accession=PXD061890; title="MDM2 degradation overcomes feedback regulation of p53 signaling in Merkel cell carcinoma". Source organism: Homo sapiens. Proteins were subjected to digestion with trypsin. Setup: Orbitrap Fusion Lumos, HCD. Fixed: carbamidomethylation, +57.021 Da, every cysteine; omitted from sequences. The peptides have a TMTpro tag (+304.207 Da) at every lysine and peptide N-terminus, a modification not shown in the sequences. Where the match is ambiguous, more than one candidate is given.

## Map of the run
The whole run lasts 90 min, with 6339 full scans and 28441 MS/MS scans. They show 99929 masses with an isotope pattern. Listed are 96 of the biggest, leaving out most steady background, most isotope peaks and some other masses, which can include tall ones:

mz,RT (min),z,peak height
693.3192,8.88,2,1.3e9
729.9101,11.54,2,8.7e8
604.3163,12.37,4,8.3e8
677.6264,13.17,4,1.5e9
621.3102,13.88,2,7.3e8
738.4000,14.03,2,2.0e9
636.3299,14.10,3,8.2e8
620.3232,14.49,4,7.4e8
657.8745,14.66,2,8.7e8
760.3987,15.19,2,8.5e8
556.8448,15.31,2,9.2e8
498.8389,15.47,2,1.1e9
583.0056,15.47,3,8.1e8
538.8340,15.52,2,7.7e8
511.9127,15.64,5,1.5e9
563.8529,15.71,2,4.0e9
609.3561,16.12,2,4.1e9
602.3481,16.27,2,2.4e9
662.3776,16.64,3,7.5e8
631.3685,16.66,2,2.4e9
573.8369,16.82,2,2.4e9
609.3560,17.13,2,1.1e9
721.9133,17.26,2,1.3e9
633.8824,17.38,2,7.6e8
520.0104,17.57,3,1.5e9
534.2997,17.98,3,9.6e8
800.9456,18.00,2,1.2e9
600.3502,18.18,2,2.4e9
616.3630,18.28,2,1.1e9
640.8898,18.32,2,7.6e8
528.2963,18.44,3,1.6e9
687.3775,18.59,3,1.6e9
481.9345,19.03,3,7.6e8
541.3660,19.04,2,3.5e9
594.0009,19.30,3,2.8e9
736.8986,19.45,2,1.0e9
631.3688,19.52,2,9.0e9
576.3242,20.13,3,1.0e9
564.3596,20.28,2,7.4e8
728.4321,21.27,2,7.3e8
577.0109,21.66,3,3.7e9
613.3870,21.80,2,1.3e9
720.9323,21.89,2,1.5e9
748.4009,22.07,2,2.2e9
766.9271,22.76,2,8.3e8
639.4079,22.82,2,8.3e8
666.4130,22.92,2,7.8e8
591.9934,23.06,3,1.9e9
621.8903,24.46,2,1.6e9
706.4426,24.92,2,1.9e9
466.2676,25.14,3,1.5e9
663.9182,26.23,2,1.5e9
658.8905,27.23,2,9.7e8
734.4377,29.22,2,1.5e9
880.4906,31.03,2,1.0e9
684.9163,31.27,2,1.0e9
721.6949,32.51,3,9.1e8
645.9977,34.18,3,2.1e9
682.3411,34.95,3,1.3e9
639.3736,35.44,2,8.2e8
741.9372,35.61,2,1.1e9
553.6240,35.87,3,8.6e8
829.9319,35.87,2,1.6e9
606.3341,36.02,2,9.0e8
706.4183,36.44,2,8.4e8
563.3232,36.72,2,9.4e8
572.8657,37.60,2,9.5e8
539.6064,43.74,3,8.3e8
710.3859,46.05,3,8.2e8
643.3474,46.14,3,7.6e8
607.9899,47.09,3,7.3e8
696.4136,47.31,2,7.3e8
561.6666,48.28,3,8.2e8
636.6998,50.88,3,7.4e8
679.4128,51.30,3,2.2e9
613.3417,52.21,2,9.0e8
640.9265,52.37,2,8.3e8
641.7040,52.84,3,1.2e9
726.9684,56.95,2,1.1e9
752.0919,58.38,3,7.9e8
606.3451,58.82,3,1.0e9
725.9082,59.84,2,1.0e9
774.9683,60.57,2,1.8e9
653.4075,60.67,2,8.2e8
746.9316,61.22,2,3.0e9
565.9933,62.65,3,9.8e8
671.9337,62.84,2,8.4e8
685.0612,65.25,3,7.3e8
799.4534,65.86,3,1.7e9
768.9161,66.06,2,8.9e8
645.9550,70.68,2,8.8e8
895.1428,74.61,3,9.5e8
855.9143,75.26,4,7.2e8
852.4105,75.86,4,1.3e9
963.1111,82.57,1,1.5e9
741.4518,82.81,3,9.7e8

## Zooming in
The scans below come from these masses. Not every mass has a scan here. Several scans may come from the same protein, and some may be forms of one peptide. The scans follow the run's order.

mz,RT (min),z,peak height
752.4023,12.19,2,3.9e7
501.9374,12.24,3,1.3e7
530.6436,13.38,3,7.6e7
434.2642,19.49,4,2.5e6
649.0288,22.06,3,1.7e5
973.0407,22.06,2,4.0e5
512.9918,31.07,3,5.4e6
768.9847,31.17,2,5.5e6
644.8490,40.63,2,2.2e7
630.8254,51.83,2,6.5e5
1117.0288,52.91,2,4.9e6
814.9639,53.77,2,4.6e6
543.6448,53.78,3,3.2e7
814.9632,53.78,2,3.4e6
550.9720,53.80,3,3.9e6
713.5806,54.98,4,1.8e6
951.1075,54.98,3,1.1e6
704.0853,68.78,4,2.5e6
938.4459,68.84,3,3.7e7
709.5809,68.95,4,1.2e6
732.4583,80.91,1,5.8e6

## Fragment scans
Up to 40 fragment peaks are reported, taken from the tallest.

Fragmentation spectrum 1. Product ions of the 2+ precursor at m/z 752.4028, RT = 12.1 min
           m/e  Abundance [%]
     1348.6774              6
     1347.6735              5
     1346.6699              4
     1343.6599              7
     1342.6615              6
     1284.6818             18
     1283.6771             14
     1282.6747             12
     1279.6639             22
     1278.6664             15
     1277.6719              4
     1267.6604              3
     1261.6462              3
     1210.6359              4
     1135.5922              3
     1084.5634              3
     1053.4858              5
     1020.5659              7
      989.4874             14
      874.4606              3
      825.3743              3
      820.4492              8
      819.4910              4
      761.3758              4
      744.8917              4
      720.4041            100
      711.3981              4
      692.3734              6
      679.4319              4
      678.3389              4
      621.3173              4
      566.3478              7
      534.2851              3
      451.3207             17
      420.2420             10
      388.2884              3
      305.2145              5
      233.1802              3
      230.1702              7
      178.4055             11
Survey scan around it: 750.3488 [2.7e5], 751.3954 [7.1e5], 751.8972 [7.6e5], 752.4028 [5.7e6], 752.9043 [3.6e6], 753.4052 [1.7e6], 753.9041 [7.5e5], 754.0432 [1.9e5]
Annotation: 451.3207: y1; 566.3478: y2; 679.4319: y3; 1084.5634: y7; 420.2420: b1; 534.2851: b2; 621.3173: b3; 678.3389: b4; 825.3743: b5; 1053.4858: b7; 819.4910: y5-CH4SO; 1020.5659: y7-CH4SO; 761.3758: b5-CH4SO; 874.4606: b6-CH4SO; 989.4874: b7-CH4SO; 720.4041: precursor-CH4SO 2+; 305.2145: cleaved tag
Candidate: DNSGM(ox)IDK (99%)
Source protein: Programmed cell death protein 6 (PDCD6, O75340)

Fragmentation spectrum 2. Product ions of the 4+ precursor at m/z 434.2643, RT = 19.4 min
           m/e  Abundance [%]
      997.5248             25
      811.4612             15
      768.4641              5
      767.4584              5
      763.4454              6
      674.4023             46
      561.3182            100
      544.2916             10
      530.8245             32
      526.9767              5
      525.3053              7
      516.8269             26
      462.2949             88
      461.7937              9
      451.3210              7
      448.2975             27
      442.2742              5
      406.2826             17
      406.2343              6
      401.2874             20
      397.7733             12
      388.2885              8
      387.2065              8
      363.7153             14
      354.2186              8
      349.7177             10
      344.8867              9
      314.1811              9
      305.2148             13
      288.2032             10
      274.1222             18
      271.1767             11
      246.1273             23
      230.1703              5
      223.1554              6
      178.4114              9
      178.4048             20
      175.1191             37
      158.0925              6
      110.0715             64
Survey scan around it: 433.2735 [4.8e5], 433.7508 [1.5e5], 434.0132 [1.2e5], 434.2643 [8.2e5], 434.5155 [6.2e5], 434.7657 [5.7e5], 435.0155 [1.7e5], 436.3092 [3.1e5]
Annotation: 175.1191: y1; 288.2032: y2; 401.2874: y3; 561.3182: y4; 674.4023: y5; 811.4612: y6; 406.2343: y6 2+; 997.5248: y8; 397.7733: b2 2+; 462.2949: b3 2+; 530.8245: b4 2+; 354.2186: b4 3+; 158.0925: y1-NH3; 271.1767: y2-NH3; 544.2916: y4-NH3; 246.1273: internal-IC-CO; 274.1222: internal-IC; 387.2065: internal-ICL; 110.0715: imm(H); 305.2148: cleaved tag
Candidate: KGEHICLIR (99%)
Source protein: Vinexin (SORBS3, O60504)

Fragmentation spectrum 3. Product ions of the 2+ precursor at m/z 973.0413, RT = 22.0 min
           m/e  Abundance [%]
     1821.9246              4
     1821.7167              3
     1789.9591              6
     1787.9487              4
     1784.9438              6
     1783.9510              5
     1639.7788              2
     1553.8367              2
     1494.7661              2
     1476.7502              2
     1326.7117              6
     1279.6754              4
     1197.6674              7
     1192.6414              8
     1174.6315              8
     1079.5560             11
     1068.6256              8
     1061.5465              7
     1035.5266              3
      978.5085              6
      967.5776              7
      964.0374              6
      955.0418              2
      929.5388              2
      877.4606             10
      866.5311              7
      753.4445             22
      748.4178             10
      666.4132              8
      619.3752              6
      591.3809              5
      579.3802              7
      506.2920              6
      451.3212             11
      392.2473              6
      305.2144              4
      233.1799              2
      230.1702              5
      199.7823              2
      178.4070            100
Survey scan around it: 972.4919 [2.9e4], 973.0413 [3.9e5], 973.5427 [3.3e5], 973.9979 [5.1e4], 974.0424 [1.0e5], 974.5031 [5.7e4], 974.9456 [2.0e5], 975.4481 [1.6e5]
Annotation: 451.3212: y1; 579.3802: y2; 666.4132: y3; 753.4445: y4; 866.5311: y5; 967.5776: y6; 1068.6256: y7; 1197.6674: y8; 1326.7117: y9; 1553.8367: y11; 392.2473: b1; 506.2920: b2; 619.3752: b3; 748.4178: b4; 877.4606: b5; 978.5085: b6; 1079.5560: b7; 1192.6414: b8; 1279.6754: b9; 1494.7661: b11; 1061.5465: b7-H2O; 1174.6315: b8-H2O; 1476.7502: b11-H2O; 591.3809: a3; 964.0374: precursor-H2O 2+; 305.2144: cleaved tag
Candidate: SNIEETTISSQK (99%)
Source protein: Alpha-internexin (INA, Q16352)

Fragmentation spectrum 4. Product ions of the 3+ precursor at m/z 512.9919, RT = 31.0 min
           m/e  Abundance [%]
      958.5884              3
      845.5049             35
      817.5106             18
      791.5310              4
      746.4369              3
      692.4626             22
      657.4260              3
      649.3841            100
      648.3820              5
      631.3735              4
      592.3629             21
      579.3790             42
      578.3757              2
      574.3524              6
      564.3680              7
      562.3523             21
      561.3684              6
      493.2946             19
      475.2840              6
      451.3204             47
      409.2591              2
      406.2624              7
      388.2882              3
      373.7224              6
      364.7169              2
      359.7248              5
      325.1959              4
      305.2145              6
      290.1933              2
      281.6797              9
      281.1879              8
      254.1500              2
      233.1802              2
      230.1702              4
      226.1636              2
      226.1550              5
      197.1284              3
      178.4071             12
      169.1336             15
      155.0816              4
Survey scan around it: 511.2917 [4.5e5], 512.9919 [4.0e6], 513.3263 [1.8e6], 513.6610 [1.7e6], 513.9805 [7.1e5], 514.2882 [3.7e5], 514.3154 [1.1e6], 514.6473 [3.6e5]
Annotation: 451.3204: y1; 226.1636: y1 2+; 579.3790: y2; 290.1933: y2 2+; 692.4626: y3; 791.5310: y4; 406.2624: b1; 493.2946: b2; 592.3629: b3; 649.3841: b4; 746.4369: b5; 845.5049: b6; 958.5884: b7; 561.3684: y2-H2O; 562.3523: y2-NH3; 281.6797: y2-NH3 2+; 475.2840: b2-H2O; 574.3524: b3-H2O; 631.3735: b4-H2O; 564.3680: a3; 817.5106: a6; 155.0816: internal-GP; 169.1336: internal-PV-CO; 197.1284: internal-PV; 254.1500: internal-VGP; 305.2145: cleaved tag
Candidate: TSVGPVIQK (99%)
Source protein: NADPH-dependent 3-demethoxyubiquinone 3-hydroxylase, mitochondrial (COQ7, Q99807)

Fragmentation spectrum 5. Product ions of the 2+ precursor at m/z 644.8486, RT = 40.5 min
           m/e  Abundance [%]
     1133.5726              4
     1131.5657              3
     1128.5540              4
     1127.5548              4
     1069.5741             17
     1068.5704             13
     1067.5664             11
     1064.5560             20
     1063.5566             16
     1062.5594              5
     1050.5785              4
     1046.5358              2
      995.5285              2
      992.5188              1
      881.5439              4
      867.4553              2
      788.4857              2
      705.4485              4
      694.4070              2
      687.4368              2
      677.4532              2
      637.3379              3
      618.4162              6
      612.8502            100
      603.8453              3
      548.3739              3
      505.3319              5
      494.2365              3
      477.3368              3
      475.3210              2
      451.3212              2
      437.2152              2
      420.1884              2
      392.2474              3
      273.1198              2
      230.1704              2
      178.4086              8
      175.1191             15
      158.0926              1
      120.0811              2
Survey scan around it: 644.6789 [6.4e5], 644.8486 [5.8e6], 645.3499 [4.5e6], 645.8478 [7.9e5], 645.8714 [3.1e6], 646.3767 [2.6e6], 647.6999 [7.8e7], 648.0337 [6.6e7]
Annotation: 175.1191: y1; 437.2152: y3; 392.2474: b1; 505.3319: b2; 618.4162: b3; 705.4485: b4; 158.0926: y1-NH3; 273.1198: y2-NH3; 420.1884: y3-NH3; 687.4368: b4-H2O; 788.4857: b5-CH4SO; 1050.5785: b7-CH4SO; 477.3368: a2; 677.4532: a4; 612.8502: precursor-CH4SO 2+; 120.0811: imm(F)
Candidate: SIISM(ox)FDR (99%)
Source protein: Programmed cell death protein 6 (PDCD6, O75340)

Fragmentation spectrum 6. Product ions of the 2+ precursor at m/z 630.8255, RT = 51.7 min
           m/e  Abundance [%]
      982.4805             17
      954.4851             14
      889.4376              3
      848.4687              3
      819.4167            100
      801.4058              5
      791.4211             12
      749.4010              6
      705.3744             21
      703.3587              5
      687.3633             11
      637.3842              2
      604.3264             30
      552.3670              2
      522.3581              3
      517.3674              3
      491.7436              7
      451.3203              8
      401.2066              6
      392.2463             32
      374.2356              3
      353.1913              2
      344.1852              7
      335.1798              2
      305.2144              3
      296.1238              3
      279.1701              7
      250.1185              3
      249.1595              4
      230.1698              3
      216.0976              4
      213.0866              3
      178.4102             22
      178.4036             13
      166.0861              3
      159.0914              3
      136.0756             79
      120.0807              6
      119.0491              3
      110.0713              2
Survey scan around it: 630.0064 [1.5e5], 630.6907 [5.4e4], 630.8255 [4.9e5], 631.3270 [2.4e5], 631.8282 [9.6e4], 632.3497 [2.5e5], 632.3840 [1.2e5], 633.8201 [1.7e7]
Annotation: 166.0861: y1; 279.1701: y2; 392.2463: b1; 604.3264: b3; 705.3744: b4; 819.4167: b5; 982.4805: b6; 687.3633: b4-H2O; 801.4058: b5-H2O; 791.4211: a5; 954.4851: a6; 213.0866: internal-PD; 216.0976: internal-TN; 120.0807: imm(F); 136.0756: imm(Y); 305.2144: cleaved tag
Candidate: SPDTNYLF (99%)
Source protein: Serine/threonine-protein phosphatase 2A catalytic subunit alpha isoform (PPP2CA, P67775) (or a close relative)

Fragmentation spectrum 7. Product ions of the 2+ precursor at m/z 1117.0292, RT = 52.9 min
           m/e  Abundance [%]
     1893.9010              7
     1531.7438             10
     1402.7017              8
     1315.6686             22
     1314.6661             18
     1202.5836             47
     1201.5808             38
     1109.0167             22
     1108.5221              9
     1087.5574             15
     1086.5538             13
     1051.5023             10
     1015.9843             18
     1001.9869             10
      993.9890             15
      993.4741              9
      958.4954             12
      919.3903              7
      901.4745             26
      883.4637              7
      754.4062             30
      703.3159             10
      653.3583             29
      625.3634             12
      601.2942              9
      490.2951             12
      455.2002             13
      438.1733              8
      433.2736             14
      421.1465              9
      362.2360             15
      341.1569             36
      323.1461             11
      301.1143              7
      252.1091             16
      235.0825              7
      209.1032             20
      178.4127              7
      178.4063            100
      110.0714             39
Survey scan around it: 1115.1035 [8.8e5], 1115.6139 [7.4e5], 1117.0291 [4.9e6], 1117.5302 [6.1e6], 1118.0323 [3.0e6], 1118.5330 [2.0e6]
Annotation: 341.1569: y3; 455.2002: y4; 703.3159: y6; 919.3903: y8; 362.2360: b1; 433.2736: b2; 490.2951: b3; 653.3583: b4; 754.4062: b5; 901.4745: b6; 958.4954: b7; 1086.5538: b8; 1201.5808: b9; 1314.6661: b10; 323.1461: y3-H2O; 438.1733: y4-NH3; 883.4637: b6-H2O; 625.3634: a4; 1108.5221: precursor-NH3 2+; 209.1032: internal-HA; 252.1091: internal-NH; 301.1143: internal-GQD; 110.0714: imm(H); 1087.5574: b8 13C; 1109.0167: precursor-NH3 2+ 13C; 1202.5836: b9 13C; 1315.6686: b10 13C
Candidate: GAGYTFGQDISETFNHAN (99%)
Source protein: Serine/threonine-protein phosphatase 2A catalytic subunit alpha isoform (PPP2CA, P67775) (or a close relative)

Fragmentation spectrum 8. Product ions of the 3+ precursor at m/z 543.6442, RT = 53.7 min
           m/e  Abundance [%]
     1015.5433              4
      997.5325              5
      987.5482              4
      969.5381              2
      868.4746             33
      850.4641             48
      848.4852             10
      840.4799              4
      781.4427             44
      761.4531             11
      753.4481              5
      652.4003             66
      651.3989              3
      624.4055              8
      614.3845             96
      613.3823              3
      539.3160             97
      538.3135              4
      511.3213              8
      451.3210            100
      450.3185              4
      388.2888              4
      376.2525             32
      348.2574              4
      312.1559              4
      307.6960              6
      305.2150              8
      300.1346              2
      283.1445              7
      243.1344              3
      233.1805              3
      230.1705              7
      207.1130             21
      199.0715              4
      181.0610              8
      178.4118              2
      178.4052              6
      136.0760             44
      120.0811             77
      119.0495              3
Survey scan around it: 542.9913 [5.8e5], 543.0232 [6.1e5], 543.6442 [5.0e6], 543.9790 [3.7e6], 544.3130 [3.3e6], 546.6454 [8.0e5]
Annotation: 451.3210: y1; 614.3845: y2; 307.6960: y2 2+; 761.4531: y3; 848.4852: y4; 376.2525: b1; 539.3160: b2; 652.4003: b3; 781.4427: b4; 868.4746: b5; 1015.5433: b6; 850.4641: b5-H2O; 997.5325: b6-H2O; 348.2574: a1; 511.3213: a2; 624.4055: a3; 753.4481: a4; 840.4799: a5; 987.5482: a6; 243.1344: internal-LE; 120.0811: imm(F); 136.0760: imm(Y); 305.2150: cleaved tag
Candidate: AYLESFYK (99%)
Source protein: V-type proton ATPase subunit d 1 (ATP6V0D1, P61421)

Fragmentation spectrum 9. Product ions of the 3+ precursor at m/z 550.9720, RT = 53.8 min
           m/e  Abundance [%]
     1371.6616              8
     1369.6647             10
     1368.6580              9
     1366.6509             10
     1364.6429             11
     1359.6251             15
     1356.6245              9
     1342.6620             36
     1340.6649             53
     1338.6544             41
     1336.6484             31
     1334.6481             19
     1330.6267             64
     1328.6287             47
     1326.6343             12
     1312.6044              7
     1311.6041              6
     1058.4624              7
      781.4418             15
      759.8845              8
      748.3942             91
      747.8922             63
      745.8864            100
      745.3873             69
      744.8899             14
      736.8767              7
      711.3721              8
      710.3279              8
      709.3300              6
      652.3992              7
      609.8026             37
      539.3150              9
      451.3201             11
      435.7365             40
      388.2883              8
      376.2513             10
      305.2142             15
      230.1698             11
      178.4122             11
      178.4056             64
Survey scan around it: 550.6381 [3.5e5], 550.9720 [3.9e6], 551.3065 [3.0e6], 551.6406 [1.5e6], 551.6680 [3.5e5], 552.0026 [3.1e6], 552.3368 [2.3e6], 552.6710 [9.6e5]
Annotation: none made
Candidate: unassigned

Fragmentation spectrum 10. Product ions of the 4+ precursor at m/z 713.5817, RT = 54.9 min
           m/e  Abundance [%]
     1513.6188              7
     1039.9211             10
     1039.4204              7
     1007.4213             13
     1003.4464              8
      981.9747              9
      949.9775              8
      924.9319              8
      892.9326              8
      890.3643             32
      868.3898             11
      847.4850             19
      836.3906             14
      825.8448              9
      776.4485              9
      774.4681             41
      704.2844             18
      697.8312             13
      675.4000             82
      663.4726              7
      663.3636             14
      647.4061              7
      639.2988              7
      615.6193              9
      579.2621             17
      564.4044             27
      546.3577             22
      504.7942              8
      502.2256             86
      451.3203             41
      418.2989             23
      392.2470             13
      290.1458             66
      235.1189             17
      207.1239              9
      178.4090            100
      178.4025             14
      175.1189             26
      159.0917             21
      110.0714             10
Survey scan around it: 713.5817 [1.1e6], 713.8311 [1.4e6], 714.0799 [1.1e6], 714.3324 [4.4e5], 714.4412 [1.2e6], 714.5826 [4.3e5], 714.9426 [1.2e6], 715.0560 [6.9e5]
Annotation: 175.1189: y1; 290.1458: y2; 502.2256: y4; 704.2844: y6; 890.3643: y7; 1003.4464: y8; 1039.4204: y17 2+; 418.2989: b1; 546.3577: b2; 675.4000: b3; 774.4681: b4; 504.7942: b6 2+; 868.3898: b12 2+; 924.9319: b13 2+; 1007.4213: y17-CH4SO 2+; 647.4061: a3; 207.1239: internal-PH-CO; 235.1189: internal-PH; 110.0714: imm(H); 159.0917: imm(W); 1039.9211: y17 2+ 13C
Candidate: LQEVPHEGPM(ox)CDLLWSDPDDR plus a sodium ion in place of a proton (+21.982 Da), site not determined (85%)
Source protein: Serine/threonine-protein phosphatase 2A catalytic subunit alpha isoform (PPP2CA, P67775) (or a close relative)

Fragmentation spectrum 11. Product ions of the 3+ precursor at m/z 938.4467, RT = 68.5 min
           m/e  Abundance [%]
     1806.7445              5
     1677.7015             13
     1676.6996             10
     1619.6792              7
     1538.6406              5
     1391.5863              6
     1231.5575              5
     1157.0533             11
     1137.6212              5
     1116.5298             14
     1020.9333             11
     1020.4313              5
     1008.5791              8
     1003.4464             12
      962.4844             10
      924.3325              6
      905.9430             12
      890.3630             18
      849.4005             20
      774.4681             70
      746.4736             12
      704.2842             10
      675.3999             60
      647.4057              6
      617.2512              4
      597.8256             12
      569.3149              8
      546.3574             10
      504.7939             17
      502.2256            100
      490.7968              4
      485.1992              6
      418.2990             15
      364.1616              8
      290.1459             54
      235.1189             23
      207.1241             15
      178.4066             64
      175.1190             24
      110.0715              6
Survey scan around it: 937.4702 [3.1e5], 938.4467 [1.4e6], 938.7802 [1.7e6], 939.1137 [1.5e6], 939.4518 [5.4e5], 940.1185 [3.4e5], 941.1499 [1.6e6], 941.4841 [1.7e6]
Relative to scan 10, this peptide measures about 37.98 Da lighter. Shared peaks include that scan's b4, b6 2+, y1, y2, y4, y6, y7 and y8. Moved by the same mass, divided by the ion's charge: that scan's b12 2+ to 849.4005, b13 2+ to 905.9430, y17 2+ to 1020.4313.
Annotation: 175.1190: y1; 290.1459: y2; 502.2256: y4; 617.2512: y5; 704.2842: y6; 890.3630: y7; 1003.4464: y8; 1116.5298: y9; 1231.5575: y10; 1391.5863: y11; 1619.6792: y13; 1676.6996: y14; 1020.4313: y17 2+; 418.2990: b1; 546.3574: b2; 675.3999: b3; 774.4681: b4; 1008.5791: b6; 504.7939: b6 2+; 1137.6212: b7; 569.3149: b7 2+; 597.8256: b8 2+; 849.4005: b12 2+; 905.9430: b13 2+; 962.4844: b14 2+; 485.1992: y4-NH3; 647.4057: a3; 746.4736: a4; 207.1241: internal-PH-CO; 235.1189: internal-PH; 364.1616: internal-PHE; 110.0715: imm(H); 1020.9333: y17 2+ 13C; 1677.7015: y14 13C
Candidate: LQEVPHEGPMCDLLWSDPDDR (99%)
Source protein: Serine/threonine-protein phosphatase 2A catalytic subunit alpha isoform (PPP2CA, P67775) (or a close relative)

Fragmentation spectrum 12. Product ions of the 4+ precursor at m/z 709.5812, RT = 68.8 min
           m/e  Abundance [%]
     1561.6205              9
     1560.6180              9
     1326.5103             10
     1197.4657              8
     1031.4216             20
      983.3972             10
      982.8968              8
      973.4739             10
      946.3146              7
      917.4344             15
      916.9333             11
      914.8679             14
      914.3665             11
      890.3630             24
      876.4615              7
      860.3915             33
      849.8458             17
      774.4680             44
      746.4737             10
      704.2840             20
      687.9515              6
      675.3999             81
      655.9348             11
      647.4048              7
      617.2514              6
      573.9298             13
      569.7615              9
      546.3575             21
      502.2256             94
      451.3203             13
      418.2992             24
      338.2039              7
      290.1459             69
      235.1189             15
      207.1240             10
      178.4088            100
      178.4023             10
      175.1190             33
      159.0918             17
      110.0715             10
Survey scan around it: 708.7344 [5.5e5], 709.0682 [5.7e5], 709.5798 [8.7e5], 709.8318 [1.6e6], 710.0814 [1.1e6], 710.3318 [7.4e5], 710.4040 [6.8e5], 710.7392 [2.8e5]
Relative to scan 10, this peptide measures about 16.00 Da lighter. The peaks in common include that scan's b2, b3, b4, y1, y2, y4, y6 and y7. Shifted by that mass, divided by the ion's charge: that scan's b12 2+ to 860.3915, b13 2+ to 916.9333, y17 2+ to 1031.4216.
Annotation: 175.1190: y1; 290.1459: y2; 502.2256: y4; 617.2514: y5; 704.2840: y6; 890.3630: y7; 849.8458: y14 2+; 914.3665: y15 2+; 982.8968: y16 2+; 1031.4216: y17 2+; 687.9515: y17 3+; 418.2992: b1; 546.3575: b2; 675.3999: b3; 774.4680: b4; 860.3915: b12 2+; 916.9333: b13 2+; 973.4739: b14 2+; 647.4048: a3; 746.4737: a4; 207.1240: internal-PH-CO; 235.1189: internal-PH; 110.0715: imm(H); 159.0918: imm(W); 914.8679: y15 2+ 13C; 917.4344: b13 2+ 13C; 983.3972: y16 2+ 13C
Candidate: LQEVPHEGPMCDLLWSDPDDR + a sodium ion in place of a proton (+21.982 Da) (site open) (90%)
Source protein: Serine/threonine-protein phosphatase 2A catalytic subunit alpha isoform (PPP2CA, P67775) (or a close relative)

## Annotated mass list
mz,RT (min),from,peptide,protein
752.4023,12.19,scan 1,DNSGM(ox)IDK,PDCD6
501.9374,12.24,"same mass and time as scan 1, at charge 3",DNSGM(ox)IDK,PDCD6
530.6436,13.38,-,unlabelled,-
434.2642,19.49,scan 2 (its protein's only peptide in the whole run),KGEHICLIR,SORBS3 (rests on one peptide)
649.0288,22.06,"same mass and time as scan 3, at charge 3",SNIEETTISSQK,INA
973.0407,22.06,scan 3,SNIEETTISSQK,INA
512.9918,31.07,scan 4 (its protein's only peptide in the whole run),TSVGPVIQK,COQ7 (rests on one peptide)
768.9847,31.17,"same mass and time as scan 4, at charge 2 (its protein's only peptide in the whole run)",TSVGPVIQK,COQ7 (rests on one peptide)
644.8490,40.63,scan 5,SIISM(ox)FDR,PDCD6
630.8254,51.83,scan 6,SPDTNYLF,PPP2CA (or a close relative)
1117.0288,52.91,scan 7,GAGYTFGQDISETFNHAN,PPP2CA (or a close relative)
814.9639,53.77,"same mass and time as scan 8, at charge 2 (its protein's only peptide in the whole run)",AYLESFYK,ATP6V0D1 (rests on one peptide)
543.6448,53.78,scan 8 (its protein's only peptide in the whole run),AYLESFYK,ATP6V0D1 (rests on one peptide)
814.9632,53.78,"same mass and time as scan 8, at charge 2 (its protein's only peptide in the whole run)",AYLESFYK,ATP6V0D1 (rests on one peptide)
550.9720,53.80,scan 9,unlabelled,-
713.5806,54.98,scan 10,LQEVPHEGPM(ox)CDLLWSDPDDR with a sodium ion in place of a proton (+21.982 Da); the site is not settled,PPP2CA (or a close relative)
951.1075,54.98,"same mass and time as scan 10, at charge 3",LQEVPHEGPM(ox)CDLLWSDPDDR + a sodium ion in place of a proton (+21.982 Da) (site open),PPP2CA (or a close relative)
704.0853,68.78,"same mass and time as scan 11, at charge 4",LQEVPHEGPMCDLLWSDPDDR,PPP2CA (or a close relative)
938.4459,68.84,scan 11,LQEVPHEGPMCDLLWSDPDDR,PPP2CA (or a close relative)
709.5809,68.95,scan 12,LQEVPHEGPMCDLLWSDPDDR with a sodium ion in place of a proton (+21.982 Da); the site is not settled,PPP2CA (or a close relative)
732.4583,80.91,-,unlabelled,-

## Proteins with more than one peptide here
- Scans 1 and 5: 2 peptides of Programmed cell death protein 6 (PDCD6, O75340). These scans cover residues 67-74 and 105-112 of its 191 residues.
- Scans 6, 7, 10, 11 and 12: 3 peptides of Serine/threonine-protein phosphatase 2A catalytic subunit alpha isoform (PPP2CA, P67775). These scans cover residues 75-82, 186-206 and 215-232 of its 309 residues. Each could also come from a close relative.